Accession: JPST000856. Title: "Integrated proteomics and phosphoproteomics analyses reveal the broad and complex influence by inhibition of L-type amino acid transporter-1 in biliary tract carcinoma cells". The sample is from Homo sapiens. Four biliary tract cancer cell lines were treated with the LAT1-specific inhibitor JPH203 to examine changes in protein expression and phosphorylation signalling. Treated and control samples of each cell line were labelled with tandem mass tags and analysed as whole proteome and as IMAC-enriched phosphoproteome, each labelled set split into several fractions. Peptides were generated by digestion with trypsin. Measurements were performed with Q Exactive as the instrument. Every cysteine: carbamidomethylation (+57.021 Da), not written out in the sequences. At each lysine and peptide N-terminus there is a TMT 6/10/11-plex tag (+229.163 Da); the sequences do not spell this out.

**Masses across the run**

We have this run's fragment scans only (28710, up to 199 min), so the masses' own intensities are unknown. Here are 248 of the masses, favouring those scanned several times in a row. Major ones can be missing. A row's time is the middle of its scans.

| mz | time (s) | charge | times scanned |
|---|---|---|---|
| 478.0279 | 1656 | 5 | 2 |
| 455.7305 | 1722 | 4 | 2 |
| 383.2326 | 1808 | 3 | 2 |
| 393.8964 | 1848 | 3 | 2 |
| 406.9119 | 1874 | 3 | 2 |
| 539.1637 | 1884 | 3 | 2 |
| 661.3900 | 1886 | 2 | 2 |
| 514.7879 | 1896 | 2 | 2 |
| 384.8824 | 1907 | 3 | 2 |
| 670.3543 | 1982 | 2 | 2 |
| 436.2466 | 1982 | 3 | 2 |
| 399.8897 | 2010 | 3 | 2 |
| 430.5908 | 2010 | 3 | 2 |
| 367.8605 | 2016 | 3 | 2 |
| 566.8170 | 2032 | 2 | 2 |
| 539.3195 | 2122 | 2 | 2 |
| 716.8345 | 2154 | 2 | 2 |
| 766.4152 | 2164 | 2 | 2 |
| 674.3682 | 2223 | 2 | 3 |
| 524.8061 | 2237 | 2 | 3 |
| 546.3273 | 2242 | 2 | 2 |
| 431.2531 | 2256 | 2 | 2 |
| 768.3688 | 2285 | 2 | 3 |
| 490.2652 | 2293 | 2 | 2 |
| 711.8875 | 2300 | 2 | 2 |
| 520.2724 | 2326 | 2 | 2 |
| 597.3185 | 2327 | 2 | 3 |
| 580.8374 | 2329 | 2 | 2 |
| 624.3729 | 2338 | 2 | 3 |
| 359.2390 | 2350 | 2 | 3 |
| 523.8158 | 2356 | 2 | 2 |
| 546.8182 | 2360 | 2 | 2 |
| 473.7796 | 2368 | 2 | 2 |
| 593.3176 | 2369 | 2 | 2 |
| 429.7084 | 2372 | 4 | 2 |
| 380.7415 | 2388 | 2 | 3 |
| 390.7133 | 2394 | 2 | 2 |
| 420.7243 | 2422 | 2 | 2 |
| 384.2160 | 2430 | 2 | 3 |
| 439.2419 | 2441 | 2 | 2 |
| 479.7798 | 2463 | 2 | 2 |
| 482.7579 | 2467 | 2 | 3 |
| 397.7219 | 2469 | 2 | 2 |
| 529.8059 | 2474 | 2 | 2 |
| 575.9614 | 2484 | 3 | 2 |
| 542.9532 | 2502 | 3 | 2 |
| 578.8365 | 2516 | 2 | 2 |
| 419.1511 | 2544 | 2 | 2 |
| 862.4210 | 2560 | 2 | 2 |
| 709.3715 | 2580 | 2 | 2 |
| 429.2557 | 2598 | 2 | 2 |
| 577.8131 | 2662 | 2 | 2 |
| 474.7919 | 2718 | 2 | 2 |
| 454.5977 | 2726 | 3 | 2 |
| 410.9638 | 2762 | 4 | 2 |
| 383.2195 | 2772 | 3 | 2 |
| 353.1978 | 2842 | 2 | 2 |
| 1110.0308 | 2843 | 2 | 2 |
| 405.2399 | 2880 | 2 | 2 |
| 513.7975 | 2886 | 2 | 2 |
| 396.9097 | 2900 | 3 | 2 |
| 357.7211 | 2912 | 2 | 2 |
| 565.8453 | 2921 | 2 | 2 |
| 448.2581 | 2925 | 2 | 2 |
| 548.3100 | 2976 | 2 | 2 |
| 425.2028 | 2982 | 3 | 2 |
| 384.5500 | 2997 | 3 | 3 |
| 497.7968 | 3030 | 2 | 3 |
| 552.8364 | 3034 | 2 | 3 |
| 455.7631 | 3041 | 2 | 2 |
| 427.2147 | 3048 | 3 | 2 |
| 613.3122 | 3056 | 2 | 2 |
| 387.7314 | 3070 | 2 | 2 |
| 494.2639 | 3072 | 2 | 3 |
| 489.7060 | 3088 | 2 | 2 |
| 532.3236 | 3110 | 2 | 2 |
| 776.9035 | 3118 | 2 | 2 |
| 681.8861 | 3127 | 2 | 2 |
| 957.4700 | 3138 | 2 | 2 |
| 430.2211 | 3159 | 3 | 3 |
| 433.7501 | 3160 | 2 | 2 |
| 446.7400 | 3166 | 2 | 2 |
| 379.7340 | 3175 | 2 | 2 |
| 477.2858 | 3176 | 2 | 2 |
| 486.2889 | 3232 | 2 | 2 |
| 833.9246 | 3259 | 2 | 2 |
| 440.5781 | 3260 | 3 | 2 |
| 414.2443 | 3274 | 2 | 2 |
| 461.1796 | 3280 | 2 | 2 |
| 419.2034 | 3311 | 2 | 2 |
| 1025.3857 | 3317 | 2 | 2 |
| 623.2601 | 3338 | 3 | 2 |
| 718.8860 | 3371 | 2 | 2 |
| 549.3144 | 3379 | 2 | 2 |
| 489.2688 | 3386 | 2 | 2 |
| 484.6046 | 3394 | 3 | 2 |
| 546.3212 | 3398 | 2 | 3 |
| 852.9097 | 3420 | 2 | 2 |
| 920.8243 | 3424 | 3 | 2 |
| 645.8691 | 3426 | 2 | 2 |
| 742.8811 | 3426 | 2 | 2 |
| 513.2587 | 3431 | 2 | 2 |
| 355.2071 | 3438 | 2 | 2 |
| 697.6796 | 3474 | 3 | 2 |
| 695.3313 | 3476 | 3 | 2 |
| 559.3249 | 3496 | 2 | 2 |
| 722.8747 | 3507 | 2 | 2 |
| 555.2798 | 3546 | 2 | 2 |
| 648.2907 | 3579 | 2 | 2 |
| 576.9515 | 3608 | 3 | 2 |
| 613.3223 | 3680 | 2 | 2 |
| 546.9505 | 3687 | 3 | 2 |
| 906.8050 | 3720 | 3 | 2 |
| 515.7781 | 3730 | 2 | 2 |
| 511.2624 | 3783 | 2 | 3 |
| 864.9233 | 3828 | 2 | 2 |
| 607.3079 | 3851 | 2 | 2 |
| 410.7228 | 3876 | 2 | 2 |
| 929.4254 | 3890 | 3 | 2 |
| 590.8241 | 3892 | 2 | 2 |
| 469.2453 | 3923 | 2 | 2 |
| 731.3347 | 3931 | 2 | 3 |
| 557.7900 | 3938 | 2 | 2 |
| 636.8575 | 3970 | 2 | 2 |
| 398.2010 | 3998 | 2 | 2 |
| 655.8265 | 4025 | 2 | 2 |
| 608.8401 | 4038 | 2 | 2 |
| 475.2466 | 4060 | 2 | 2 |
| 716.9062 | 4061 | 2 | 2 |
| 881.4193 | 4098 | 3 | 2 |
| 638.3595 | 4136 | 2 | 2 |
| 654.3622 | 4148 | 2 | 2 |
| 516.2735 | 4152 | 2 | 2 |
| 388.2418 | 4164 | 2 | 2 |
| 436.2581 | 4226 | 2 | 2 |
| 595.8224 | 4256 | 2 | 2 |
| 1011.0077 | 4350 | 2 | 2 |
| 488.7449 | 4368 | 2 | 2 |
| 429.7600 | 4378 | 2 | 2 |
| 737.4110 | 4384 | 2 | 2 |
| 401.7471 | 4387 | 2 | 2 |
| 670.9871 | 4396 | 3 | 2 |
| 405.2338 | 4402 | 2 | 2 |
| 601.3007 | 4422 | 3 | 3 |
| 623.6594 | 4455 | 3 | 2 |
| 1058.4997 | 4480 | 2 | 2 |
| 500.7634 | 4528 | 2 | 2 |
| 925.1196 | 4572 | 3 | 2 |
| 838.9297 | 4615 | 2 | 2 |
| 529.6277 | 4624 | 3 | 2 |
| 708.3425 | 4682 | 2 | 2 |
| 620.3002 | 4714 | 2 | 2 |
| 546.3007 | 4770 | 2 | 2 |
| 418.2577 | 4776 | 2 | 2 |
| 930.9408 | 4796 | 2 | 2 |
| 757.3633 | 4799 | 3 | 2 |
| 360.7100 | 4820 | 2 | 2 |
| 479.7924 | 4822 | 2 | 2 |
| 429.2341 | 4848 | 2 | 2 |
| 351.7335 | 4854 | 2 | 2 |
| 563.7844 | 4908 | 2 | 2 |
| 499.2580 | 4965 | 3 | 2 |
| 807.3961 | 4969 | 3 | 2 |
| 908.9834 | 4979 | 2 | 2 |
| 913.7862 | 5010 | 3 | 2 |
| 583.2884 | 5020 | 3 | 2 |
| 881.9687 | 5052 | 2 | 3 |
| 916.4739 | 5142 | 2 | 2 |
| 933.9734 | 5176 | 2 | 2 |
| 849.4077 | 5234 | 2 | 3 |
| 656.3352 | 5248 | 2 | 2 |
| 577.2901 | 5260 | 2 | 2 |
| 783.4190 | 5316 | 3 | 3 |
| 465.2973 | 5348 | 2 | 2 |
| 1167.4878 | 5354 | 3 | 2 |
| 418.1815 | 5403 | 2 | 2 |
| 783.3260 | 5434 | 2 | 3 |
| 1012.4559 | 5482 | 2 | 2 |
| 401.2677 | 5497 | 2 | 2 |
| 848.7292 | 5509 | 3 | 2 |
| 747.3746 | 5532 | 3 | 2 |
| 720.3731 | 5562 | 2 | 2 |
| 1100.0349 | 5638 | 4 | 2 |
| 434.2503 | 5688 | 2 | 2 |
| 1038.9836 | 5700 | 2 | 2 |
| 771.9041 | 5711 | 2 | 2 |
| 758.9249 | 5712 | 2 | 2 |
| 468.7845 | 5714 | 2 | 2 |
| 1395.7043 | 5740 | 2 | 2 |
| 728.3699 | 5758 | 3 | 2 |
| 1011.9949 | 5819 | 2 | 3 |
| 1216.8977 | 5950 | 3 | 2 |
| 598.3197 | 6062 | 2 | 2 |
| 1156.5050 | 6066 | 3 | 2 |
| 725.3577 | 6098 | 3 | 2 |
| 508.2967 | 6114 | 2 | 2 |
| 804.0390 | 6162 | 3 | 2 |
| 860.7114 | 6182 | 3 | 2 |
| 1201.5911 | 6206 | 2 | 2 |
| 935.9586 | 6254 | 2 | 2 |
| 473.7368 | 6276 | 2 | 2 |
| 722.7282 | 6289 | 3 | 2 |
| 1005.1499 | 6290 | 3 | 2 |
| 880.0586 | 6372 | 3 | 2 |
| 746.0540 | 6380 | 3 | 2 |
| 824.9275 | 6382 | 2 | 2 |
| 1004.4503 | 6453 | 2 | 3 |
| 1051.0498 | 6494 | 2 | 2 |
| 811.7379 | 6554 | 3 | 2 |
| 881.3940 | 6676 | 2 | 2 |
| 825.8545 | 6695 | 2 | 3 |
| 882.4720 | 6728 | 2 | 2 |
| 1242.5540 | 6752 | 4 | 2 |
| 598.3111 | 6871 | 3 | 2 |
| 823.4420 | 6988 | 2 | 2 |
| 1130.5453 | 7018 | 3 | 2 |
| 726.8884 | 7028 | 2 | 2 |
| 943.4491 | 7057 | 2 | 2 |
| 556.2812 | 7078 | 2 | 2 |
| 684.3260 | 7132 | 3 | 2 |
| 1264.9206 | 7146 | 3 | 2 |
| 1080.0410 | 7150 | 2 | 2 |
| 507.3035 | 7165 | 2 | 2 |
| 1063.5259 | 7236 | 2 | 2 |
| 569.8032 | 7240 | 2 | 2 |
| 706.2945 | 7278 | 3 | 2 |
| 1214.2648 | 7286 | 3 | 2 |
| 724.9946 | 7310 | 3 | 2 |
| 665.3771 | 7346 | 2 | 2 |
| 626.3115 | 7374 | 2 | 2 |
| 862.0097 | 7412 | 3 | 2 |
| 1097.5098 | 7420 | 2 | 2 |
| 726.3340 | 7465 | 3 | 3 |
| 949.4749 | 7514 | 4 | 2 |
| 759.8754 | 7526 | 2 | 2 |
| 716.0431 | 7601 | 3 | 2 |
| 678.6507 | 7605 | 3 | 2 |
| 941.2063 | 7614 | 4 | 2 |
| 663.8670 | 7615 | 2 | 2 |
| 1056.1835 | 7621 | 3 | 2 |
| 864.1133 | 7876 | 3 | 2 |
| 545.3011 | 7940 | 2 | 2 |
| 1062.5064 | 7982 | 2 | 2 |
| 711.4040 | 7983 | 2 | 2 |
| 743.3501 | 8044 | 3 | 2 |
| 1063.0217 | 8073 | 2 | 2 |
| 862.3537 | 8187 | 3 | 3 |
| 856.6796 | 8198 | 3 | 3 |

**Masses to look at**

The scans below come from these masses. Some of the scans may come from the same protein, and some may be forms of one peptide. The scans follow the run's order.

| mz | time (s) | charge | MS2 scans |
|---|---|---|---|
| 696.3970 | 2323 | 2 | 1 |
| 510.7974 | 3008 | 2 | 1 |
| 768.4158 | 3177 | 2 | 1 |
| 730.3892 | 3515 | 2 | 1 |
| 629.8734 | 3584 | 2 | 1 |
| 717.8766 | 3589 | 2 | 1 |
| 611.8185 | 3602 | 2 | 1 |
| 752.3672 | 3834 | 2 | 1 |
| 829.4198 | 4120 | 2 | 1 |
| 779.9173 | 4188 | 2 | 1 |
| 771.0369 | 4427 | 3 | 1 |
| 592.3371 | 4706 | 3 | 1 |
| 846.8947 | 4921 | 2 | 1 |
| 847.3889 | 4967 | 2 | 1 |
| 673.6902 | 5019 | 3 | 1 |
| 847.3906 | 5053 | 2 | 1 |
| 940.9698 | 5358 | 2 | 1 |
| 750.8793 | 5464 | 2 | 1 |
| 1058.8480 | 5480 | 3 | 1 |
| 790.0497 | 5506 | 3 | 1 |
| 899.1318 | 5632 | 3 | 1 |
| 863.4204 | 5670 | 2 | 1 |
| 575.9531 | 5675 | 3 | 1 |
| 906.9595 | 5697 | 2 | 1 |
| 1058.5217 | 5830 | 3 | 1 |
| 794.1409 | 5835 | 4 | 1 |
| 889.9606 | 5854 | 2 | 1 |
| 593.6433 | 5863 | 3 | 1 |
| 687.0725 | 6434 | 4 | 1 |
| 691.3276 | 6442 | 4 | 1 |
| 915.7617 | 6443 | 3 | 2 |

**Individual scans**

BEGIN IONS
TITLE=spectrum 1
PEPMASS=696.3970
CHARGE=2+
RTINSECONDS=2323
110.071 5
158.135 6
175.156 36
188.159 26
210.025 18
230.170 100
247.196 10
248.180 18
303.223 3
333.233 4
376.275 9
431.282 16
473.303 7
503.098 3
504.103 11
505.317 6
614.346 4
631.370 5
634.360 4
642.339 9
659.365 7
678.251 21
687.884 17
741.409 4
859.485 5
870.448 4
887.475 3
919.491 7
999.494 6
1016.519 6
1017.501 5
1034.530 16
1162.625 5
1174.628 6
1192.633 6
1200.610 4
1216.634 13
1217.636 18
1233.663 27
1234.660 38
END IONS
Identified fragments: 376.275 (y(1) +K) | 505.317 (y(2) +E) | 634.360 (y(3) +E) | 919.491 (y(6) +GEV) | 473.303 (b(2) +SR) | 659.365 (b(4) +GE) | 887.475 (b(6) +VE) | 1016.519 (b(7) +E) | 642.339 (b(4)-NH3) | 741.409 (b(5)-NH3) | 870.448 (b(6)-NH3) | 999.494 (b(7)-NH3) | 631.370 (a(4)) | 859.485 (a(6)) | 687.884 (p-NH3²⁺) | 230.170 (tag ion)
Proposed sequence: SRGEVEEK, probability 0.85
From: Pre-mRNA-splicing factor 38B (PRPF38B, Q5VTL8)

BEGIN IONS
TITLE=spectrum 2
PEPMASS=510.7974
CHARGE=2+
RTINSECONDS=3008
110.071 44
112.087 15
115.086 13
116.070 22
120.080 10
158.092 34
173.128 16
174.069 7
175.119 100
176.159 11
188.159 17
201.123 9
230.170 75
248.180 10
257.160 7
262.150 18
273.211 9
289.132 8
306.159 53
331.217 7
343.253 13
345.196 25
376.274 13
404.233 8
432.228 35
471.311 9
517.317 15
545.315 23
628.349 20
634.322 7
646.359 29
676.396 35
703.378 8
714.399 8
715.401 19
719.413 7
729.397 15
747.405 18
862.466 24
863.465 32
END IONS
Identified fragments: 175.119 (y(1) +R) | 676.396 (y(6)) | 345.196 (b(1) +D) | 432.228 (b(2) +S) | 545.315 (b(3) +I) | 646.359 (b(4) +T) | 747.405 (b(5) +T) | 158.092 (y(1)-NH3) | 257.160 (y(2)-NH3) | 628.349 (b(4)-H2O) | 729.397 (b(5)-H2O) | 404.233 (a(2)) | 517.317 (a(3)) | 719.413 (a(5)) | 173.128 (int. SI-CO) | 201.123 (int. SI) | 112.087 (R-NH3 immonium) | 230.170 (tag ion)
Proposed sequence: DSITTVR, probability 0.99
From: WAS/WASL-interacting protein family member 2 (WIPF2, Q8TF74)

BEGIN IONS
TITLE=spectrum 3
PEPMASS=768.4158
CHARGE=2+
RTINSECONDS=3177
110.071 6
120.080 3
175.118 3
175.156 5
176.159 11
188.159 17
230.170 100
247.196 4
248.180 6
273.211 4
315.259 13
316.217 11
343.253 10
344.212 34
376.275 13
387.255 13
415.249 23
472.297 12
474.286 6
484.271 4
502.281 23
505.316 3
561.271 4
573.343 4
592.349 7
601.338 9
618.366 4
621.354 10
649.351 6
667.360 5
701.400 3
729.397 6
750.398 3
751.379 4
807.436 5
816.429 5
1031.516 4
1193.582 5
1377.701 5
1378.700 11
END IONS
Identified fragments: 376.275 (y(1) +K) | 505.316 (y(2) +E) | 592.349 (y(3) +S) | 807.436 (y(5) +SQ) | 1193.582 (y(8) +EEQ) | 343.253 (b(1) +I) | 472.297 (b(2) +E) | 601.338 (b(3) +E) | 729.397 (b(4) +Q) | 816.429 (b(5) +S) | 1031.516 (b(7) +QS) | 315.259 (a(1)) | 573.343 (a(3)) | 701.400 (a(4)) | 230.170 (tag ion)
Proposed sequence: IEEQSQSEK, probability 0.90
From: Ceramide transfer protein (CERT1, Q9Y5P4)

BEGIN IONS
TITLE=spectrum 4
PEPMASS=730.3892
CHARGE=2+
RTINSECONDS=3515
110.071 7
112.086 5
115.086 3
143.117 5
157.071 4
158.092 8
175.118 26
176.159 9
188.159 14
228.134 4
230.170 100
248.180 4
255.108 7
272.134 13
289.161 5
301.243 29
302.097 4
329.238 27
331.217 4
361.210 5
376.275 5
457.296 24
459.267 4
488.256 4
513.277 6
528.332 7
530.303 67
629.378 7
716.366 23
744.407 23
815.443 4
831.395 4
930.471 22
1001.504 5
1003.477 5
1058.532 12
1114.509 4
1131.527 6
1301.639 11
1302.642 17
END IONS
Identified fragments: 175.118 (y(1) +R) | 289.161 (y(2) +N) | 459.267 (y(4) +GL) | 530.303 (y(5) +A) | 716.366 (y(7) +AD) | 831.395 (y(8) +D) | 1003.477 (y(10) +AT) | 1131.527 (y(11) +Q) | 329.238 (b(1) +V) | 457.296 (b(2) +Q) | 528.332 (b(3) +A) | 629.378 (b(4) +T) | 744.407 (b(5) +D) | 815.443 (b(6) +A) | 930.471 (b(7) +D) | 1001.504 (b(8) +A) | 1058.532 (b(9) +G) | 158.092 (y(1)-NH3) | 272.134 (y(2)-NH3) | 513.277 (y(5)-NH3) | 1114.509 (y(11)-NH3) | 301.243 (a(1)) | 228.134 (int. LN) | 302.097 (int. DAD) | 112.086 (R-NH3 immonium) | 230.170 (tag ion)
Proposed sequence: VQATDADAGLNR, probability 0.99
From: Protocadherin Fat 1 (FAT1, Q14517)

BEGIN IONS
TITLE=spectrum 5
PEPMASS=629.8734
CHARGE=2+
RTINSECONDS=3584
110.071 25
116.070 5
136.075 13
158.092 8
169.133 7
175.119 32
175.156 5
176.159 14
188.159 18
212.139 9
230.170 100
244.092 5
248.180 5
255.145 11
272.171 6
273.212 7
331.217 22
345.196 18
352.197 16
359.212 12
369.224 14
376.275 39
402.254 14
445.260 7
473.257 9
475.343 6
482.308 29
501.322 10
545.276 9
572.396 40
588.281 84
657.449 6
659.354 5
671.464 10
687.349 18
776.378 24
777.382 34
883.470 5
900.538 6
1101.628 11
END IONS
Identified fragments: 376.275 (y(1) +K) | 475.343 (y(2) +V) | 572.396 (y(3) +P) | 671.464 (y(4) +V) | 345.196 (b(1) +D) | 473.257 (b(2) +Q) | 588.281 (b(3) +D) | 687.349 (b(4) +V) | 883.470 (b(6) +PV) | 445.260 (a(2)) | 659.354 (a(4)) | 230.170 (tag ion)
Proposed sequence: DQDVPVK, probability 0.99
From: Protocadherin Fat 1 (FAT1, Q14517)

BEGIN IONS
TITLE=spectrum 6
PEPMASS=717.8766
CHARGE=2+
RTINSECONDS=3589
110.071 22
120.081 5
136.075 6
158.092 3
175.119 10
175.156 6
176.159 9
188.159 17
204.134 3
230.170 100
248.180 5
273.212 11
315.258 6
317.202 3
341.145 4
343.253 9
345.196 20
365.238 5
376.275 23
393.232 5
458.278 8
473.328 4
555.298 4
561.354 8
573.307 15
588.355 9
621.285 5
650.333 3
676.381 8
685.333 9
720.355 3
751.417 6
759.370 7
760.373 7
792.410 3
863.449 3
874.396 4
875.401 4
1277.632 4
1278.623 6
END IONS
Identified fragments: 376.275 (y(1) +K) | 561.354 (y(4) +AGG) | 676.381 (y(5) +D) | 343.253 (b(1) +L) | 458.278 (b(2) +D) | 573.307 (b(3) +D) | 759.370 (b(5) +AN[Deamidated]) | 874.396 (b(6) +D) | 555.298 (b(3)-H2O) | 315.258 (a(1)) | 230.170 (tag ion)
Proposed sequence: LDDAN[Deamidated]DAGGK, probability 0.98
From: DNA topoisomerase 2-beta (TOP2B, Q02880)

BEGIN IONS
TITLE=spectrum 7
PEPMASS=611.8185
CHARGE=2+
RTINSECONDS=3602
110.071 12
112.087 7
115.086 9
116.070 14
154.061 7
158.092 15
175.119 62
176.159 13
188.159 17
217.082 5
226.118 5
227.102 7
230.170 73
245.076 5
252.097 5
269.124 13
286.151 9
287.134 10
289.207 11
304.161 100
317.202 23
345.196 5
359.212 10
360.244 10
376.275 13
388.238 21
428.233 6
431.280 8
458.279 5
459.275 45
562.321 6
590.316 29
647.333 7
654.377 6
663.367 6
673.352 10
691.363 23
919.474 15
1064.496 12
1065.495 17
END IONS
Identified fragments: 175.119 (y(1) +R) | 304.161 (y(2) +E) | 317.202 (b(1) +S) | 388.238 (b(2) +A) | 459.275 (b(3) +A) | 590.316 (b(4) +M) | 691.363 (b(5) +T) | 919.474 (b(7) +LN[Deamidated]) | 158.092 (y(1)-NH3) | 286.151 (y(2)-H2O) | 287.134 (y(2)-NH3) | 673.352 (b(5)-H2O) | 289.207 (a(1)) | 360.244 (a(2)) | 431.280 (a(3)) | 562.321 (a(4)) | 663.367 (a(5)) | 217.082 (int. N[Deamidated]E-CO) | 245.076 (int. N[Deamidated]E) | 112.087 (R-NH3 immonium) | 230.170 (tag ion)
Proposed sequence: SAAMTLN[Deamidated]ER, probability 0.99
From: Bcl-2-associated transcription factor 1 (BCLAF1, Q9NYF8)

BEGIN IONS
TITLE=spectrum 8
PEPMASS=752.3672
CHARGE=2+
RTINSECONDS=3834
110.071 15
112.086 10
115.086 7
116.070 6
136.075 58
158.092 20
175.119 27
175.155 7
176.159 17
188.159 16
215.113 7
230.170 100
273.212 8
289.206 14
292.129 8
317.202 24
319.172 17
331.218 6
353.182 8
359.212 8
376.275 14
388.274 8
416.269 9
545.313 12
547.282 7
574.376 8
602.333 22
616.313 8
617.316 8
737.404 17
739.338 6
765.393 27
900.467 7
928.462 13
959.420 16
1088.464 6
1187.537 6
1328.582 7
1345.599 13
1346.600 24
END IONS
Identified fragments: 175.119 (y(1) +R) | 319.172 (y(3) +SG) | 739.338 (y(6) +YQE) | 959.420 (y(8) +GY) | 1088.464 (y(9) +E) | 1187.537 (y(10) +V) | 317.202 (b(1) +S) | 416.269 (b(2) +V) | 545.313 (b(3) +E) | 602.333 (b(4) +G) | 765.393 (b(5) +Y) | 928.462 (b(6) +Y) | 158.092 (y(1)-NH3) | 215.113 (y(2)-NH3) | 289.206 (a(1)) | 388.274 (a(2)) | 737.404 (a(5)) | 900.467 (a(6)) | 292.129 (int. YQ) | 112.086 (R-NH3 immonium) | 136.075 (Y immonium) | 230.170 (tag ion)
Proposed sequence: SVEGYYQESGR, probability 0.99
From: RecQ-like DNA helicase BLM (BLM, P54132)

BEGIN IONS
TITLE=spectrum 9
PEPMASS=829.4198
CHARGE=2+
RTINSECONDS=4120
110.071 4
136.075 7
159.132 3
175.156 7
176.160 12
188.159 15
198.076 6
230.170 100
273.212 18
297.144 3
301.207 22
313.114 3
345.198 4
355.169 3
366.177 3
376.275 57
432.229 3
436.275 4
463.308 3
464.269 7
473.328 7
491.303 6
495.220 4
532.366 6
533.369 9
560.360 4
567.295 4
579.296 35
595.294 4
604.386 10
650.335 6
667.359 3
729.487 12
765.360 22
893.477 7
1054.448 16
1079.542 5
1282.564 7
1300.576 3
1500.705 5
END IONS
Identified fragments: 376.275 (y(1) +K) | 491.303 (y(2) +D) | 604.386 (y(3) +I) | 893.477 (y(6) +SSD) | 1079.542 (y(8) +AD) | 301.207 (b(1) +A) | 464.269 (b(2) +Y) | 579.296 (b(3) +D) | 650.335 (b(4) +A) | 765.360 (b(5) +D) | 1054.448 (b(8) +SSD) | 1282.564 (b(10) +ID) | 273.212 (a(1)) | 436.275 (a(2)) | 136.075 (Y immonium) | 230.170 (tag ion)
Proposed sequence: AYDADSSDIDK, probability 0.99
From: Protocadherin Fat 1 (FAT1, Q14517)

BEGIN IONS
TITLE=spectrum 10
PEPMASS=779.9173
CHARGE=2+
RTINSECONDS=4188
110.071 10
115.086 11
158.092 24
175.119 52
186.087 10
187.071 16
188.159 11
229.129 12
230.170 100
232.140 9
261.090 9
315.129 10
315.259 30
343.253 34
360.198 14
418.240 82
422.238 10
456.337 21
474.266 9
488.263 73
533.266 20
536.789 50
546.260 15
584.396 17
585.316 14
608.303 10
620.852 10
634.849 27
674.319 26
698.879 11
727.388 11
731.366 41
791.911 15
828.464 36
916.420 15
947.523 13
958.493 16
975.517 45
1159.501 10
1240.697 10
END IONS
Identified fragments: 175.119 (y(1) +R) | 418.240 (y(4) +TAA) | 533.266 (y(5) +N[Deamidated]) | 731.366 (y(7) +PT) | 343.253 (b(1) +I) | 456.337 (b(2) +L) | 584.396 (b(3) +Q) | 828.464 (b(5) +ED) | 158.092 (y(1)-NH3) | 229.129 (y(2)-NH3) | 315.259 (a(1)) | 230.170 (tag ion)
Proposed sequence: ILQEDPTN[Deamidated]TAAR, probability 0.99
From: ER membrane protein complex subunit 2 (EMC2, Q15006)

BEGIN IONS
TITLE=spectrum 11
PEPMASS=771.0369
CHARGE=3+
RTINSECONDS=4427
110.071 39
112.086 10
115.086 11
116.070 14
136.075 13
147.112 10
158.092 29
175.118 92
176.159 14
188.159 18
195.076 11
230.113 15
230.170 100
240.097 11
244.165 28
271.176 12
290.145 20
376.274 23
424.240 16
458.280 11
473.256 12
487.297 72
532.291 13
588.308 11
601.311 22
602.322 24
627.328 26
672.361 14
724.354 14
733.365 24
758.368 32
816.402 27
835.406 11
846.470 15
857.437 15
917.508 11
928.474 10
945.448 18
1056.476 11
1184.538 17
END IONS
Identified fragments: 175.118 (y(1) +R) | 487.297 (y(4) +AQL) | 602.322 (y(5) +D) | 733.365 (y(6) +M) | 473.256 (b(6)²⁺) | 158.092 (y(1)-NH3) | 271.176 (y(2)-NH3) | 816.402 (y(7)-CH4SO) | 945.448 (y(8)-CH4SO) | 627.328 (b(3)-NH3) | 758.368 (b(4)-NH3) | 857.437 (b(5)-NH3) | 928.474 (b(6)-NH3) | 112.086 (R-NH3 immonium) | 230.170 (tag ion)
Proposed sequence: EREMVATQQEM[Oxidation]MDAQLR, probability 0.80; else EREM[Oxidation]VATQQEMMDAQLR, probability 0.05
The fragments leave the site open.
From: NADH dehydrogenase [ubiquinone] 1 beta subcomplex subunit 7 (NDUFB7, P17568)

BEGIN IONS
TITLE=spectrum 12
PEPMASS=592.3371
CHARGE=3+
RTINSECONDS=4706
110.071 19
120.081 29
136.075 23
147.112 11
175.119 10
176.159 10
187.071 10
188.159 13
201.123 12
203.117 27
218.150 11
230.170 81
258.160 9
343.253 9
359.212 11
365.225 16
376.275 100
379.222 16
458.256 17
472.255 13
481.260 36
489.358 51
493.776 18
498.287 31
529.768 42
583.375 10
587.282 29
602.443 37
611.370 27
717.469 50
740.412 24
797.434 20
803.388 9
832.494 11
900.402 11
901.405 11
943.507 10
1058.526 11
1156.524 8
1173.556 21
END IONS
Identified fragments: 376.275 (y(1) +K) | 489.358 (y(2) +L) | 602.443 (y(3) +L) | 717.469 (y(4) +D) | 832.494 (y(5) +N[Deamidated]) | 359.212 (b(1) +E) | 258.160 (b(2)²⁺ +R) | 379.222 (b(4)²⁺ +LE) | 943.507 (b(6) +GE) | 472.255 (b(6)²⁺) | 1058.526 (b(7) +N[Deamidated]) | 529.768 (b(7)²⁺) | 1173.556 (b(8) +D) | 587.282 (b(8)²⁺) | 498.287 (b(2)-NH3) | 611.370 (b(3)-NH3) | 740.412 (b(4)-NH3) | 797.434 (b(5)-NH3) | 1156.524 (b(8)-NH3) | 187.071 (int. EG) | 230.170 (tag ion)
Proposed sequence: ERLEGEN[Deamidated]DLLK, probability 0.99
From: Calcium-binding and coiled-coil domain-containing protein 2 (CALCOCO2, Q13137)

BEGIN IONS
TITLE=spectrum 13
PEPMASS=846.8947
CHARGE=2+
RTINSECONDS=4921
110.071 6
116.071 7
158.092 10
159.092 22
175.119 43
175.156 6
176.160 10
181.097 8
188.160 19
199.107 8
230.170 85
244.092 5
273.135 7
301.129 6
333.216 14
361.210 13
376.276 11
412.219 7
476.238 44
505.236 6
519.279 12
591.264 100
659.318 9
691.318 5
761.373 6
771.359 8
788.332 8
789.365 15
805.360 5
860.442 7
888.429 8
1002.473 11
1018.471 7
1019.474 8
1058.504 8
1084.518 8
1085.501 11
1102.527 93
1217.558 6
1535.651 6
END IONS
Identified fragments: 175.119 (y(1) +R) | 505.236 (y(4) +SNE) | 691.318 (y(5) +W) | 805.360 (y(6) +N) | 1102.527 (y(9) +PTV) | 1217.558 (y(10) +D) | 361.210 (b(1) +M) | 476.238 (b(2) +D) | 591.264 (b(3) +D) | 789.365 (b(5) +PT) | 888.429 (b(6) +V) | 1002.473 (b(7) +N) | 158.092 (y(1)-NH3) | 788.332 (y(6)-NH3) | 1084.518 (y(9)-H2O) | 1085.501 (y(9)-NH3) | 771.359 (b(5)-H2O) | 333.216 (a(1)) | 761.373 (a(5)) | 860.442 (a(6)) | 181.097 (int. PT-H2O) | 199.107 (int. PT) | 244.092 (int. NE) | 273.135 (int. NW-CO) | 301.129 (int. NW) | 412.219 (int. PTVN) | 159.092 (W immonium) | 230.170 (tag ion)
Proposed sequence: MDDPTVNWSNER, probability 0.99
From: Eukaryotic peptide chain release factor GTP-binding subunit ERF3A (GSPT1, P15170)

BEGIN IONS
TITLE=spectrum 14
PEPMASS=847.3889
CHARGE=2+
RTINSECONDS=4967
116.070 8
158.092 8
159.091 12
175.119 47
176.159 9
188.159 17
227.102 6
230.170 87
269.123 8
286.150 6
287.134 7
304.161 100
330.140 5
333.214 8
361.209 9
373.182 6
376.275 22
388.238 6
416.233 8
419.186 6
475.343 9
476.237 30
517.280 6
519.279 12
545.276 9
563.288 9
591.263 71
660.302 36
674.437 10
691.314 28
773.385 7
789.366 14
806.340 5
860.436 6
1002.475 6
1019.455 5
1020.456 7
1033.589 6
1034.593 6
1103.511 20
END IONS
Relative to scan 13, this peptide measures about 0.99 Da heavier. Recurring here: that scan's b(1), b(2), b(3), b(5), b(7) and y(1). Moved by the same mass: that scan's y(6) to 806.340, y(9) to 1103.511.
Identified fragments: 175.119 (y(1) +R) | 304.161 (y(2) +E) | 419.186 (y(3) +N[Deamidated]) | 806.340 (y(6) +NWS) | 1103.511 (y(9) +PTV) | 361.209 (b(1) +M) | 476.237 (b(2) +D) | 591.263 (b(3) +D) | 789.366 (b(5) +PT) | 1002.475 (b(7) +VN) | 158.092 (y(1)-NH3) | 286.150 (y(2)-H2O) | 287.134 (y(2)-NH3) | 333.214 (a(1)) | 159.091 (W immonium) | 230.170 (tag ion)
Proposed sequence: MDDPTVNWSN[Deamidated]ER, probability 0.99
From: Eukaryotic peptide chain release factor GTP-binding subunit ERF3A (GSPT1, P15170)

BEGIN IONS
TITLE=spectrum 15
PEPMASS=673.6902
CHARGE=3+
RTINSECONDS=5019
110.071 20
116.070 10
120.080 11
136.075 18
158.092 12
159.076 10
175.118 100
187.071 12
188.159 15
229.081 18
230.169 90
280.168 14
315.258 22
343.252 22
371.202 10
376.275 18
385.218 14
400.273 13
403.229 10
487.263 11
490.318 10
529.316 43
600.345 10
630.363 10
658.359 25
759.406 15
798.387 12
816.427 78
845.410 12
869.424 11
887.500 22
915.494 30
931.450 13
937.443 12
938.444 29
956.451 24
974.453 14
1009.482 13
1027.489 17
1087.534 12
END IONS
Identified fragments: 175.118 (y(1) +R) | 403.229 (y(3) +LD) | 280.168 (y(4)²⁺ +R) | 343.252 (b(1) +I) | 400.273 (b(2) +G) | 529.316 (b(3) +E) | 658.359 (b(4) +E) | 759.406 (b(5) +T) | 816.427 (b(6) +G) | 915.494 (b(7) +V) | 158.092 (y(1)-NH3) | 385.218 (y(3)-H2O) | 845.410 (y(7)-NH3) | 974.453 (y(8)-NH3) | 1087.534 (y(9)-NH3) | 315.258 (a(1)) | 630.363 (a(4)) | 887.500 (a(7)) | 159.076 (int. TG) | 187.071 (int. GE) | 230.169 (tag ion)
Proposed sequence: IGEETGVIETSDRLDR, probability 0.99
From: Protocadherin Fat 1 (FAT1, Q14517)

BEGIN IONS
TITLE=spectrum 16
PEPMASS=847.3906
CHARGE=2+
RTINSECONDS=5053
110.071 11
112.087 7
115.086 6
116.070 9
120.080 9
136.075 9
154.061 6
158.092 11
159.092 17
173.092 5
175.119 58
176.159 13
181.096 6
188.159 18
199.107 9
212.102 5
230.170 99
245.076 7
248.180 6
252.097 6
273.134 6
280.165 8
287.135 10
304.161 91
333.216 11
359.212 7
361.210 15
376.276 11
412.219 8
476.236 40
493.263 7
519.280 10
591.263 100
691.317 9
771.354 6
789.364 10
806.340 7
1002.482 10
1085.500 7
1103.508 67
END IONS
Same precursor as scan 14. Shared peaks include that scan's b(2), b(3), b(5), b(7), y(1), y(2), y(6) and y(9).
Identified fragments: 175.119 (y(1) +R) | 304.161 (y(2) +E) | 806.340 (y(6)) | 1103.508 (y(9) +PTV) | 361.210 (b(1) +M) | 476.236 (b(2) +D) | 591.263 (b(3) +D) | 789.364 (b(5) +PT) | 1002.482 (b(7) +VN) | 158.092 (y(1)-NH3) | 287.135 (y(2)-NH3) | 1085.500 (y(9)-H2O) | 771.354 (b(5)-H2O) | 333.216 (a(1)) | 181.096 (int. PT-H2O) | 199.107 (int. PT) | 245.076 (int. N[Deamidated]E) | 412.219 (int. PTVN) | 112.087 (R-NH3 immonium) | 159.092 (W immonium) | 230.170 (tag ion)
Proposed sequence: MDDPTVNWSN[Deamidated]ER, probability 0.95
From: Eukaryotic peptide chain release factor GTP-binding subunit ERF3A (GSPT1, P15170)

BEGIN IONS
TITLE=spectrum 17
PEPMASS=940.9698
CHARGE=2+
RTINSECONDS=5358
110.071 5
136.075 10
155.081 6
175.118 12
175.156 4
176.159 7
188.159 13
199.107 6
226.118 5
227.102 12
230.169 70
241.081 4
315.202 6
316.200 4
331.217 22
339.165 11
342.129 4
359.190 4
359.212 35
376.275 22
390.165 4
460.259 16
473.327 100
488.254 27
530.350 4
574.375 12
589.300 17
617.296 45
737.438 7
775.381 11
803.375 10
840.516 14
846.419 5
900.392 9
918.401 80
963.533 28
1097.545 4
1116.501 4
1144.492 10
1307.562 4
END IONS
Identified fragments: 376.275 (y(1) +K) | 473.327 (y(2) +P) | 574.375 (y(3) +T) | 737.438 (y(4) +Y) | 963.533 (y(6) +PE) | 359.212 (b(1) +E) | 488.254 (b(2) +E) | 617.296 (b(3) +E) | 803.375 (b(4) +W) | 918.401 (b(5) +D) | 1144.492 (b(7) +PE) | 1307.562 (b(8) +Y) | 900.392 (b(5)-H2O) | 331.217 (a(1)) | 460.259 (a(2)) | 589.300 (a(3)) | 775.381 (a(4)) | 1116.501 (a(7)) | 199.107 (int. TP) | 227.102 (int. PE) | 342.129 (int. DPE) | 390.165 (int. PEY) | 136.075 (Y immonium) | 230.169 (tag ion)
Proposed sequence: EEEWDPEYTPK, probability 0.99
From: Bcl-2-associated transcription factor 1 (BCLAF1, Q9NYF8) (or a close relative)

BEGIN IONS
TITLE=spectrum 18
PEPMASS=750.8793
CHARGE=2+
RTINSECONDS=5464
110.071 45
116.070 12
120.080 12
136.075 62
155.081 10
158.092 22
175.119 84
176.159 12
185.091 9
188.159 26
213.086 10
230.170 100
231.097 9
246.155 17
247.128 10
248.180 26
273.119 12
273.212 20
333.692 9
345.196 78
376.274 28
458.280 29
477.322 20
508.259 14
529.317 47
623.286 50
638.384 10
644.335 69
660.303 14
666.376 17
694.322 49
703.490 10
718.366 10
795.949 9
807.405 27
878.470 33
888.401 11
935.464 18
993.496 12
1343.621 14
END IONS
Identified fragments: 175.119 (y(1) +R) | 878.470 (y(7)) | 993.496 (y(8) +D) | 508.259 (b(2) +YD) | 623.286 (b(3) +D) | 694.322 (b(4) +A) | 807.405 (b(5) +I) | 935.464 (b(6) +Q) | 158.092 (y(1)-NH3) | 273.119 (y(2)-NH3) | 136.075 (Y immonium) | 230.170 (tag ion)
Proposed sequence: YDDAIQLYDR, probability 0.99
From: ER membrane protein complex subunit 2 (EMC2, Q15006)

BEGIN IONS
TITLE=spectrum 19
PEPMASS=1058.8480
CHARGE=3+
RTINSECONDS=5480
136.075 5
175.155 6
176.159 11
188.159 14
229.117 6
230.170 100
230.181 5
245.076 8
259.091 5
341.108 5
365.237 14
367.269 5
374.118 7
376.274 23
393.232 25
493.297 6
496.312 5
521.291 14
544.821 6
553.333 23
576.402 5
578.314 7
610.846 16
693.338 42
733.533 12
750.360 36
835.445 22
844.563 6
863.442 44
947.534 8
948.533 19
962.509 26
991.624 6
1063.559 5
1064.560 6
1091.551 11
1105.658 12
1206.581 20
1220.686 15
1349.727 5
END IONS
Identified fragments: 376.274 (y(1) +K) | 733.533 (y(2) +K) | 367.269 (y(2)²⁺) | 991.624 (y(4) +EE) | 496.312 (y(4)²⁺) | 1105.658 (y(5) +N) | 553.333 (y(5)²⁺) | 1220.686 (y(6) +N[Deamidated]) | 610.846 (y(6)²⁺) | 1349.727 (y(7) +E) | 393.232 (b(1) +Y) | 521.291 (b(2) +Q) | 578.314 (b(3) +G) | 693.338 (b(4) +D) | 750.360 (b(5) +G) | 863.442 (b(6) +I) | 962.509 (b(7) +V) | 1091.551 (b(8) +E) | 1206.581 (b(9) +D) | 844.563 (y(3)-H2O) | 544.821 (y(5)-NH3²⁺) | 365.237 (a(1)) | 493.297 (a(2)) | 835.445 (a(6)) | 1063.559 (a(8)) | 229.117 (int. VE) | 245.076 (int. ED) | 259.091 (int. EE) | 374.118 (int. EDE) | 136.075 (Y immonium) | 230.170 (tag ion) | 1064.560 (a(8) isotope)
Proposed sequence: YQGDGIVEDEEETMEN[Deamidated]NEEKK, probability 0.95
From: Bcl-2-associated transcription factor 1 (BCLAF1, Q9NYF8)

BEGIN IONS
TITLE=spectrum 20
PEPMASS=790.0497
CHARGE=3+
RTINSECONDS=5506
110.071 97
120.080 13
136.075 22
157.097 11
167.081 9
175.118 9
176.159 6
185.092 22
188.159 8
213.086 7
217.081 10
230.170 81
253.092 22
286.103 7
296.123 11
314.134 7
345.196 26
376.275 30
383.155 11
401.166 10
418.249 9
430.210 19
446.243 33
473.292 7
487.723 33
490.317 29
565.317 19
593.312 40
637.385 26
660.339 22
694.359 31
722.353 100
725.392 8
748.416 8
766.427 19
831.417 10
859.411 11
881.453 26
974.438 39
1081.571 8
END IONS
Identified fragments: 376.275 (y(1) +K) | 490.317 (y(2) +N) | 637.385 (y(3) +F) | 766.427 (y(4) +E) | 881.453 (y(5) +D) | 1081.571 (y(7) +SI) | 345.196 (b(1) +D) | 446.243 (b(2) +T) | 593.312 (b(3) +F) | 722.353 (b(4) +E) | 859.411 (b(5) +H) | 430.210 (b(5)²⁺) | 974.438 (b(6) +D) | 487.723 (b(6)²⁺) | 473.292 (y(2)-NH3) | 748.416 (y(4)-H2O) | 418.249 (a(2)) | 565.317 (a(3)) | 694.359 (a(4)) | 831.417 (a(5)) | 157.097 (int. PS-CO) | 167.081 (int. PS-H2O) | 185.092 (int. PS) | 213.086 (int. DP) | 217.081 (int. SE) | 253.092 (int. HD) | 296.123 (int. PSE-H2O) | 314.134 (int. PSE) | 401.166 (int. PSES) | 110.071 (H immonium) | 120.080 (F immonium) | 230.170 (tag ion)
Proposed sequence: DTFEHDPSESIDEFNK, probability 0.99
From: Bcl-2-associated transcription factor 1 (BCLAF1, Q9NYF8)

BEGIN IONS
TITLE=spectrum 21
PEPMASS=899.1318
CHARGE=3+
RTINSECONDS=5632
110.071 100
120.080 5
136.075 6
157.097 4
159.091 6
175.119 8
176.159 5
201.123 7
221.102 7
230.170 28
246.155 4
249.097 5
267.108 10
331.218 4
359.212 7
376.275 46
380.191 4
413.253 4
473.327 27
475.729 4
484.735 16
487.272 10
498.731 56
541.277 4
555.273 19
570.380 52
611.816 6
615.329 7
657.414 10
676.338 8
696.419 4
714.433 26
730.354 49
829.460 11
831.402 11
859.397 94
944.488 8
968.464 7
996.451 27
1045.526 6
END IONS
Identified fragments: 376.275 (y(1) +K) | 473.327 (y(2) +P) | 570.380 (y(3) +P) | 657.414 (y(4) +S) | 714.433 (y(5) +G) | 829.460 (y(6) +N[Deamidated]) | 944.488 (y(7) +D) | 1045.526 (y(8) +T) | 359.212 (b(1) +E) | 487.272 (b(2) +Q) | 615.329 (b(3) +Q) | 730.354 (b(4) +D) | 859.397 (b(5) +E) | 996.451 (b(6) +H) | 498.731 (b(6)²⁺) | 555.273 (b(7)²⁺ +I) | 611.816 (b(8)²⁺ +L) | 676.338 (b(9)²⁺ +E) | 696.419 (y(5)-H2O) | 331.218 (a(1)) | 831.402 (a(5)) | 968.464 (a(6)) | 201.123 (int. VT) | 249.097 (int. EH-H2O) | 267.108 (int. EH) | 380.191 (int. EHI) | 110.071 (H immonium) | 230.170 (tag ion)
Proposed sequence: EQQDEHILEVTVTDN[Deamidated]GSPPK, probability 0.99
From: Protocadherin Fat 1 (FAT1, Q14517)

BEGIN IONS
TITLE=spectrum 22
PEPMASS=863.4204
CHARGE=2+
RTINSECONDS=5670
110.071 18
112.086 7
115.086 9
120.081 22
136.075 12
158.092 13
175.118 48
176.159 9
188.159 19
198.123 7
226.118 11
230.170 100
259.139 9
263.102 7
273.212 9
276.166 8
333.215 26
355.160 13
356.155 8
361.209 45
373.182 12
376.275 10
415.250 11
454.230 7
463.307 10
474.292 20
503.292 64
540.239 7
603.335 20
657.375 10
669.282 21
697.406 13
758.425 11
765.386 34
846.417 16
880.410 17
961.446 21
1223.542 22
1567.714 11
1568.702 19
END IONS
Identified fragments: 175.118 (y(1) +R) | 276.166 (y(2) +T) | 503.292 (y(4) +IN) | 765.386 (y(6) +FD) | 880.410 (y(7) +D) | 361.209 (b(1) +M) | 474.292 (b(2) +I) | 603.335 (b(3) +E) | 846.417 (b(5) +QD) | 961.446 (b(6) +D) | 1223.542 (b(8) +FD) | 158.092 (y(1)-NH3) | 259.139 (y(2)-NH3) | 373.182 (y(3)-NH3) | 333.215 (a(1)) | 263.102 (int. DF) | 112.086 (R-NH3 immonium) | 120.081 (F immonium) | 230.170 (tag ion)
Proposed sequence: MIEQDDFDINTR, probability 0.99
From: Bifunctional UDP-N-acetylglucosamine 2-epimerase/N-acetylmannosamine kinase (GNE, Q9Y223)

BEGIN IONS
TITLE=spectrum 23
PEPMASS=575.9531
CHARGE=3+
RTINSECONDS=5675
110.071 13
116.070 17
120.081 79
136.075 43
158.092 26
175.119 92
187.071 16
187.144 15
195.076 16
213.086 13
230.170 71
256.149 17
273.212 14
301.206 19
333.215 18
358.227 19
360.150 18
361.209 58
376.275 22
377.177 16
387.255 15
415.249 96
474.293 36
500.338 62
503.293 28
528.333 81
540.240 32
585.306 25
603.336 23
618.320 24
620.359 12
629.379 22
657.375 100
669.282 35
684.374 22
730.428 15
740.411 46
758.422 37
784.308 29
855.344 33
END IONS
The same neutral mass as scan 22, at another charge and at about the same time. The peaks in common include that scan's b(1), b(2), b(3), y(1) and y(4).
Identified fragments: 175.119 (y(1) +R) | 503.293 (y(4) +INT) | 618.320 (y(5) +D) | 361.209 (b(1) +M) | 474.293 (b(2) +I) | 603.336 (b(3) +E) | 158.092 (y(1)-NH3) | 333.215 (a(1)) | 120.081 (F immonium) | 230.170 (tag ion)
Proposed sequence: MIEQDDFDINTR, probability 0.90
From: Bifunctional UDP-N-acetylglucosamine 2-epimerase/N-acetylmannosamine kinase (GNE, Q9Y223)

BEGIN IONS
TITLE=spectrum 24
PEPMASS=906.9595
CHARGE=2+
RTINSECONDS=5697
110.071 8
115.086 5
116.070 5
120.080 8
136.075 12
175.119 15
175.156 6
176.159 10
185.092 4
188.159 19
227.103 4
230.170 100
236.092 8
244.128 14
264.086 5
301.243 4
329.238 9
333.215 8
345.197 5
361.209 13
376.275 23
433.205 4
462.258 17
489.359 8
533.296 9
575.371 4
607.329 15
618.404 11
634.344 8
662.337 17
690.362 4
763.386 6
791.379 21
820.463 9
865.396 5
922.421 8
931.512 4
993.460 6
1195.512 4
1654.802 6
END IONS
Identified fragments: 376.275 (y(1) +K) | 489.359 (y(2) +L) | 618.404 (y(3) +E) | 820.463 (y(5) +SD) | 361.209 (b(1) +M) | 462.258 (b(2) +T) | 533.296 (b(3) +A) | 662.337 (b(4) +E) | 791.379 (b(5) +E) | 922.421 (b(6) +M) | 993.460 (b(7) +A) | 1195.512 (b(9) +SD) | 333.215 (a(1)) | 634.344 (a(4)) | 763.386 (a(5)) | 230.170 (tag ion)
Proposed sequence: MTAEEMASDELK, probability 0.99
From: Transcription elongation factor A protein 1 (TCEA1, P23193)

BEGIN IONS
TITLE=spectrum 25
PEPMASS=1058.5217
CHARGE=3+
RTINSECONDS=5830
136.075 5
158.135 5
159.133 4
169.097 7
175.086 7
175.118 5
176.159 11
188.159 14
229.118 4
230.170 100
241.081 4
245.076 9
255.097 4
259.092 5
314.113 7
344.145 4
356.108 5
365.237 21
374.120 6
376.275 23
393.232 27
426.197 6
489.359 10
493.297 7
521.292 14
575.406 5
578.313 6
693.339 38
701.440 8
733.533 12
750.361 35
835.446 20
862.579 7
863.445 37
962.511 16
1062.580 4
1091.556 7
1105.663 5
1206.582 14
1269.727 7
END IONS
Against scan 19, this peptide measures about 0.98 Da lighter. The peaks in common include that scan's b(5), b(6), b(7), b(8), b(9), y(1), y(2) and y(5).
Identified fragments: 376.275 (y(1) +K) | 733.533 (y(2) +K) | 862.579 (y(3) +E) | 1105.663 (y(5) +NE) | 393.232 (b(1) +Y) | 521.292 (b(2) +Q) | 578.313 (b(3) +G) | 693.339 (b(4) +D) | 750.361 (b(5) +G) | 863.445 (b(6) +I) | 962.511 (b(7) +V) | 1091.556 (b(8) +E) | 1206.582 (b(9) +D) | 365.237 (a(1)) | 493.297 (a(2)) | 835.446 (a(6)) | 229.118 (int. VE) | 241.081 (int. EE-H2O) | 245.076 (int. ED) | 259.092 (int. EE) | 344.145 (int. VED) | 356.108 (int. EDE-H2O) | 374.120 (int. EDE) | 136.075 (Y immonium) | 230.170 (tag ion)
Proposed sequence: YQGDGIVEDEEETMENNEEKK, probability 0.99
From: Bcl-2-associated transcription factor 1 (BCLAF1, Q9NYF8)

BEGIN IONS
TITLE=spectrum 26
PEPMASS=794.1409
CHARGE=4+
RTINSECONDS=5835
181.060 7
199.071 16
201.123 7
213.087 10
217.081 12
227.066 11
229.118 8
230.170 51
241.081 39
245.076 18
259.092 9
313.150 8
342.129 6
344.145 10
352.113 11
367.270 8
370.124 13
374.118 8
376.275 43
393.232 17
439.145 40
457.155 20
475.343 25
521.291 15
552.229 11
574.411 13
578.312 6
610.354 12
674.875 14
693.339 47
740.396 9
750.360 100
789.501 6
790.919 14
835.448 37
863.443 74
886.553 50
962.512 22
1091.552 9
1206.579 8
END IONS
Same neutral mass as scan 25, in a different charge state and at about the same time. The peaks in common include scan 25's b(3), b(4), b(5), b(6), b(7), b(8), b(9) and y(1).
Identified fragments: 376.275 (y(1) +K) | 367.270 (y(2)²⁺ +K) | 610.354 (y(6)²⁺) | 674.875 (y(7)²⁺ +E) | 740.396 (y(8)²⁺ +M) | 790.919 (y(9)²⁺ +T) | 393.232 (b(1) +Y) | 521.291 (b(2) +Q) | 578.312 (b(3) +G) | 693.339 (b(4) +D) | 750.360 (b(5) +G) | 863.443 (b(6) +I) | 962.512 (b(7) +V) | 1091.552 (b(8) +E) | 1206.579 (b(9) +D) | 835.448 (a(6)) | 201.123 (int. VE-CO) | 217.081 (int. ED-CO) | 227.066 (int. ED-H2O) | 229.118 (int. VE) | 241.081 (int. EE-H2O) | 245.076 (int. ED) | 259.092 (int. EE) | 344.145 (int. VED) | 374.118 (int. EDE) | 230.170 (tag ion)
Proposed sequence: YQGDGIVEDEEETMENNEEKK, probability 0.99
From: Bcl-2-associated transcription factor 1 (BCLAF1, Q9NYF8)

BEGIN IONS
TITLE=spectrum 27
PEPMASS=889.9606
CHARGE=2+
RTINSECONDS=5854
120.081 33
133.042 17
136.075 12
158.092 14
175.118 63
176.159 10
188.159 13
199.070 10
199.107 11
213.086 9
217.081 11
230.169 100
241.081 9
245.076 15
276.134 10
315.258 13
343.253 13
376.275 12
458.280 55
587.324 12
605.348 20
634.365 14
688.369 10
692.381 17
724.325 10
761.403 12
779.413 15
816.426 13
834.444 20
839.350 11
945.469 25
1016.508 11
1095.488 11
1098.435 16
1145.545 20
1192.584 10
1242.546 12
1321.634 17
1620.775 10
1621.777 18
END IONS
Identified fragments: 175.118 (y(1) +R) | 634.365 (y(5)) | 834.444 (y(7) +AE) | 1192.584 (y(10) +TQE) | 1321.634 (y(11) +E) | 343.253 (b(1) +L) | 458.280 (b(2) +D) | 587.324 (b(3) +E) | 688.369 (b(4) +T) | 816.426 (b(5) +Q) | 945.469 (b(6) +E) | 1016.508 (b(7) +A) | 1145.545 (b(8) +E) | 158.092 (y(1)-NH3) | 315.258 (a(1)) | 217.081 (int. DE-CO) | 245.076 (int. DE) | 276.134 (int. FQ) | 120.081 (F immonium) | 230.169 (tag ion)
Proposed sequence: LDETQEAEFQALR, probability 0.99
From: Isoform 2 of Serine/threonine-protein kinase TAO2 (TAOK2, Q9UL54-2)

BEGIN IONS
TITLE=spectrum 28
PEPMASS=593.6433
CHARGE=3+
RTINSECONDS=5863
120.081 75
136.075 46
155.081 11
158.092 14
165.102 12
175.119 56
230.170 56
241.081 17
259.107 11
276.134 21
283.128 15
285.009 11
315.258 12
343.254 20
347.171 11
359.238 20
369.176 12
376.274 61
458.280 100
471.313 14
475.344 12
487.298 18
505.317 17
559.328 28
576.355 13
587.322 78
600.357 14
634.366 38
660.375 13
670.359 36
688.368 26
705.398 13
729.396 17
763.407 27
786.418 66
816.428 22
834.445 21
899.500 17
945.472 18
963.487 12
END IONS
Same neutral mass as scan 27, in a different charge state and at about the same time. Shared peaks include that scan's b(2), b(3), b(4), b(5), b(6), y(1), y(5) and y(7).
Identified fragments: 175.119 (y(1) +R) | 359.238 (y(3) +AL) | 487.298 (y(4) +Q) | 634.366 (y(5) +F) | 763.407 (y(6) +E) | 834.445 (y(7) +A) | 963.487 (y(8) +E) | 343.254 (b(1) +L) | 458.280 (b(2) +D) | 587.322 (b(3) +E) | 688.368 (b(4) +T) | 816.428 (b(5) +Q) | 945.472 (b(6) +E) | 158.092 (y(1)-NH3) | 670.359 (b(4)-H2O) | 315.258 (a(1)) | 559.328 (a(3)) | 660.375 (a(4)) | 276.134 (int. FQ) | 347.171 (int. FQA) | 120.081 (F immonium) | 230.170 (tag ion)
Proposed sequence: LDETQEAEFQALR, probability 0.99
From: Isoform 2 of Serine/threonine-protein kinase TAO2 (TAOK2, Q9UL54-2)

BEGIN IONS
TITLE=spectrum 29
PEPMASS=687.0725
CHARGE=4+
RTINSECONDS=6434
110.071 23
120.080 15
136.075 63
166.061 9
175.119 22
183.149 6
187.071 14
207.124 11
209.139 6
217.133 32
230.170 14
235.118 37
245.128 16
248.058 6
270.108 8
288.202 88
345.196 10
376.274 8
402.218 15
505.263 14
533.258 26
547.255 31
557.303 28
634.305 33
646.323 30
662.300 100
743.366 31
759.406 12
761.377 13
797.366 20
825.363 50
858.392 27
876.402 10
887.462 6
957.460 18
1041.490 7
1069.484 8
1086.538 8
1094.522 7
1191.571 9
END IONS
Identified fragments: 175.119 (y(1) +R) | 288.202 (y(2) +L) | 557.303 (y(5) +PGD) | 743.366 (y(7) +GE) | 858.392 (y(8) +D) | 957.460 (y(9) +V) | 1094.522 (y(10) +H) | 1191.571 (y(11) +P) | 345.196 (b(1) +D) | 402.218 (b(2) +G) | 533.258 (b(3) +M) | 662.300 (b(4) +E) | 825.363 (b(5) +Y) | 1069.484 (b(7) +PF) | 505.263 (a(3)) | 634.305 (a(4)) | 797.366 (a(5)) | 1041.490 (a(7)) | 187.071 (int. GE) | 207.124 (int. PH-CO) | 217.133 (int. PF-CO) | 235.118 (int. PH) | 245.128 (int. PF) | 270.108 (int. PGD) | 110.071 (H immonium) | 120.080 (F immonium) | 136.075 (Y immonium) | 230.170 (tag ion)
Proposed sequence: DGMEYPFIGEGEPHVDGEPGDLR, probability 0.99
From: DnaJ homolog subfamily B member 11 (DNAJB11, Q9UBS4)

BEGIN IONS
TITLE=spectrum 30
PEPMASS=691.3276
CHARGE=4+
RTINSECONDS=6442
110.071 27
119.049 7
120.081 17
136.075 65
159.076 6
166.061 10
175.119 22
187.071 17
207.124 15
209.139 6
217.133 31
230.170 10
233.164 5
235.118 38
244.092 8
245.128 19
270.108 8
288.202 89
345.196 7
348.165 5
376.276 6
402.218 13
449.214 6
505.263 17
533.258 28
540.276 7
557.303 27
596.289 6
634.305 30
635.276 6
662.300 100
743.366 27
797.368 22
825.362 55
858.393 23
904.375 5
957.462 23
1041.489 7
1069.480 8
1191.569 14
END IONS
Identified fragments: 175.119 (y(1) +R) | 288.202 (y(2) +L) | 557.303 (y(5) +PGD) | 743.366 (y(7) +GE) | 858.393 (y(8) +D) | 957.462 (y(9) +V) | 1191.569 (y(11) +PH) | 596.289 (y(11)²⁺) | 345.196 (b(1) +D) | 402.218 (b(2) +G) | 533.258 (b(3) +M) | 662.300 (b(4) +E) | 825.362 (b(5) +Y) | 540.276 (y(5)-NH3) | 1041.489 (y(19)-H2O²⁺) | 505.263 (a(3)) | 634.305 (a(4)) | 797.368 (a(5)) | 159.076 (int. GE-CO) | 187.071 (int. GE) | 207.124 (int. PH-CO) | 235.118 (int. PH) | 244.092 (int. GEG) | 270.108 (int. PGD) | 449.214 (int. PHVD) | 635.276 (int. PHVDGE) | 110.071 (H immonium) | 120.081 (F immonium) | 136.075 (Y immonium) | 230.170 (tag ion)
Proposed sequence: DGMEYP[Oxidation]FIGEGEPHVDGEPGDLR picked at isotope +1, probability 0.85
From: DnaJ homolog subfamily B member 11 (DNAJB11, Q9UBS4)

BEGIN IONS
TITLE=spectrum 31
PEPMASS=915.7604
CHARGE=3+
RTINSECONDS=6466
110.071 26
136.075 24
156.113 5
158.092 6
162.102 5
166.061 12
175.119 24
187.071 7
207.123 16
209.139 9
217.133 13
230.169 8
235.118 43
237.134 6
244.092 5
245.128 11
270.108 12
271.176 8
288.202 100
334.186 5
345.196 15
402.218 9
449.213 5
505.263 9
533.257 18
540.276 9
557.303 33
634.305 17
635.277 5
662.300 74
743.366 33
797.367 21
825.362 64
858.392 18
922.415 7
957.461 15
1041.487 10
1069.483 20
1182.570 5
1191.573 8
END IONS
Same neutral mass as scan 29, at another charge. Recurring here: that scan's b(7), y(1), y(2), y(5), y(7), y(8), y(9) and y(11).
Identified fragments: 175.119 (y(1) +R) | 288.202 (y(2) +L) | 557.303 (y(5) +PGD) | 743.366 (y(7) +GE) | 858.392 (y(8) +D) | 957.461 (y(9) +V) | 1191.573 (y(11) +PH) | 345.196 (b(1) +D) | 402.218 (b(2) +G) | 533.257 (b(3) +M) | 662.300 (b(4) +E) | 825.362 (b(5) +Y) | 922.415 (b(6) +P) | 1069.483 (b(7) +F) | 1182.570 (b(8) +I) | 158.092 (y(1)-NH3) | 271.176 (y(2)-NH3) | 540.276 (y(5)-NH3) | 505.263 (a(3)) | 634.305 (a(4)) | 797.367 (a(5)) | 1041.487 (a(7)) | 187.071 (int. GE) | 207.123 (int. PH-CO) | 209.139 (int. HV-CO) | 217.133 (int. PF-CO) | 235.118 (int. PH) | 237.134 (int. HV) | 244.092 (int. GEG) | 245.128 (int. PF) | 270.108 (int. PGD) | 334.186 (int. PHV) | 449.213 (int. PHVD) | 635.277 (int. PHVDGE) | 110.071 (H immonium) | 136.075 (Y immonium) | 230.169 (tag ion)
Proposed sequence: DGMEYPFIGEGEPHVDGEPGDLR, probability 0.99
From: DnaJ homolog subfamily B member 11 (DNAJB11, Q9UBS4)

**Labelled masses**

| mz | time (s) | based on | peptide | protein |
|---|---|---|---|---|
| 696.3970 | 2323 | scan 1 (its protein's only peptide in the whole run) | SRGEVEEK | PRPF38B (rests on one peptide) |
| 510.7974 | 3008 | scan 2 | DSITTVR | WIPF2 |
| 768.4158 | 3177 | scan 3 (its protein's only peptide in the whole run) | IEEQSQSEK | CERT1 (rests on one peptide) |
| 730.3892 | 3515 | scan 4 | VQATDADAGLNR | FAT1 |
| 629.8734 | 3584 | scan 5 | DQDVPVK | FAT1 |
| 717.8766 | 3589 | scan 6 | LDDAN[Deamidated]DAGGK | TOP2B |
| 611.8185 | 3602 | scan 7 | SAAMTLN[Deamidated]ER | BCLAF1 |
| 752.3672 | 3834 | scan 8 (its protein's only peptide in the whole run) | SVEGYYQESGR | BLM (rests on one peptide) |
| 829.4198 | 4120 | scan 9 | AYDADSSDIDK | FAT1 |
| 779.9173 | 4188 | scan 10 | ILQEDPTN[Deamidated]TAAR | EMC2 |
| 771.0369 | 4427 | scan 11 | EREMVATQQEM[Oxidation]MDAQLR (site uncertain) | NDUFB7 |
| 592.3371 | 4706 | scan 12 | ERLEGEN[Deamidated]DLLK | CALCOCO2 |
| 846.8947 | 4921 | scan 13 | MDDPTVNWSNER | GSPT1 |
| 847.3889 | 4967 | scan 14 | MDDPTVNWSN[Deamidated]ER | GSPT1 |
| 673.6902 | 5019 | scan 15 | IGEETGVIETSDRLDR | FAT1 |
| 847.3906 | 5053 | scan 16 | MDDPTVNWSN[Deamidated]ER | GSPT1 |
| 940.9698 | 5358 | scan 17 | EEEWDPEYTPK | BCLAF1 (or a close relative) |
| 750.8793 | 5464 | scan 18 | YDDAIQLYDR | EMC2 |
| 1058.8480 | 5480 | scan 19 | YQGDGIVEDEEETMEN[Deamidated]NEEKK | BCLAF1 |
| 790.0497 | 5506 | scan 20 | DTFEHDPSESIDEFNK | BCLAF1 |
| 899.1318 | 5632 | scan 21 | EQQDEHILEVTVTDN[Deamidated]GSPPK | FAT1 |
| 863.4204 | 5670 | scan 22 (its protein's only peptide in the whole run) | MIEQDDFDINTR | GNE (rests on one peptide) |
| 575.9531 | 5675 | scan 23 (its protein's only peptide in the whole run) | MIEQDDFDINTR | GNE (rests on one peptide) |
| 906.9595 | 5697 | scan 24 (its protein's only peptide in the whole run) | MTAEEMASDELK | TCEA1 (rests on one peptide) |
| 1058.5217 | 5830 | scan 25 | YQGDGIVEDEEETMENNEEKK | BCLAF1 |
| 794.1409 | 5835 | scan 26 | YQGDGIVEDEEETMENNEEKK | BCLAF1 |
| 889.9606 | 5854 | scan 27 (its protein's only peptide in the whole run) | LDETQEAEFQALR | TAOK2 (rests on one peptide) |
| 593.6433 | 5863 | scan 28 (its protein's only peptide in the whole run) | LDETQEAEFQALR | TAOK2 (rests on one peptide) |
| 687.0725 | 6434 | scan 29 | DGMEYPFIGEGEPHVDGEPGDLR | DNAJB11 |
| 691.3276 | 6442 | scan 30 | DGMEYP[Oxidation]FIGEGEPHVDGEPGDLR picked at isotope +1 | DNAJB11 |
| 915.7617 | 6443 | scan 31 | DGMEYPFIGEGEPHVDGEPGDLR | DNAJB11 |

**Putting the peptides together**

- Scans 4, 5, 9, 15 and 21: 5 peptides of Protocadherin Fat 1 (FAT1, Q14517). These scans cover residues 1084-1099, 1206-1225, 1536-1542, 2414-2424 and 3147-3158 of its 4588 residues.
- Scans 7, 17, 19, 20, 25 and 26: 4 peptides of Bcl-2-associated transcription factor 1 (BCLAF1, Q9NYF8). These scans cover residues 189-204, 623-631, 832-842 and 892-912 of its 920 residues. 1 of the peptides could also come from a close relative.
- Scans 10 and 18: 2 peptides of ER membrane protein complex subunit 2 (EMC2, Q15006). These scans cover residues 103-124 of its 297 residues.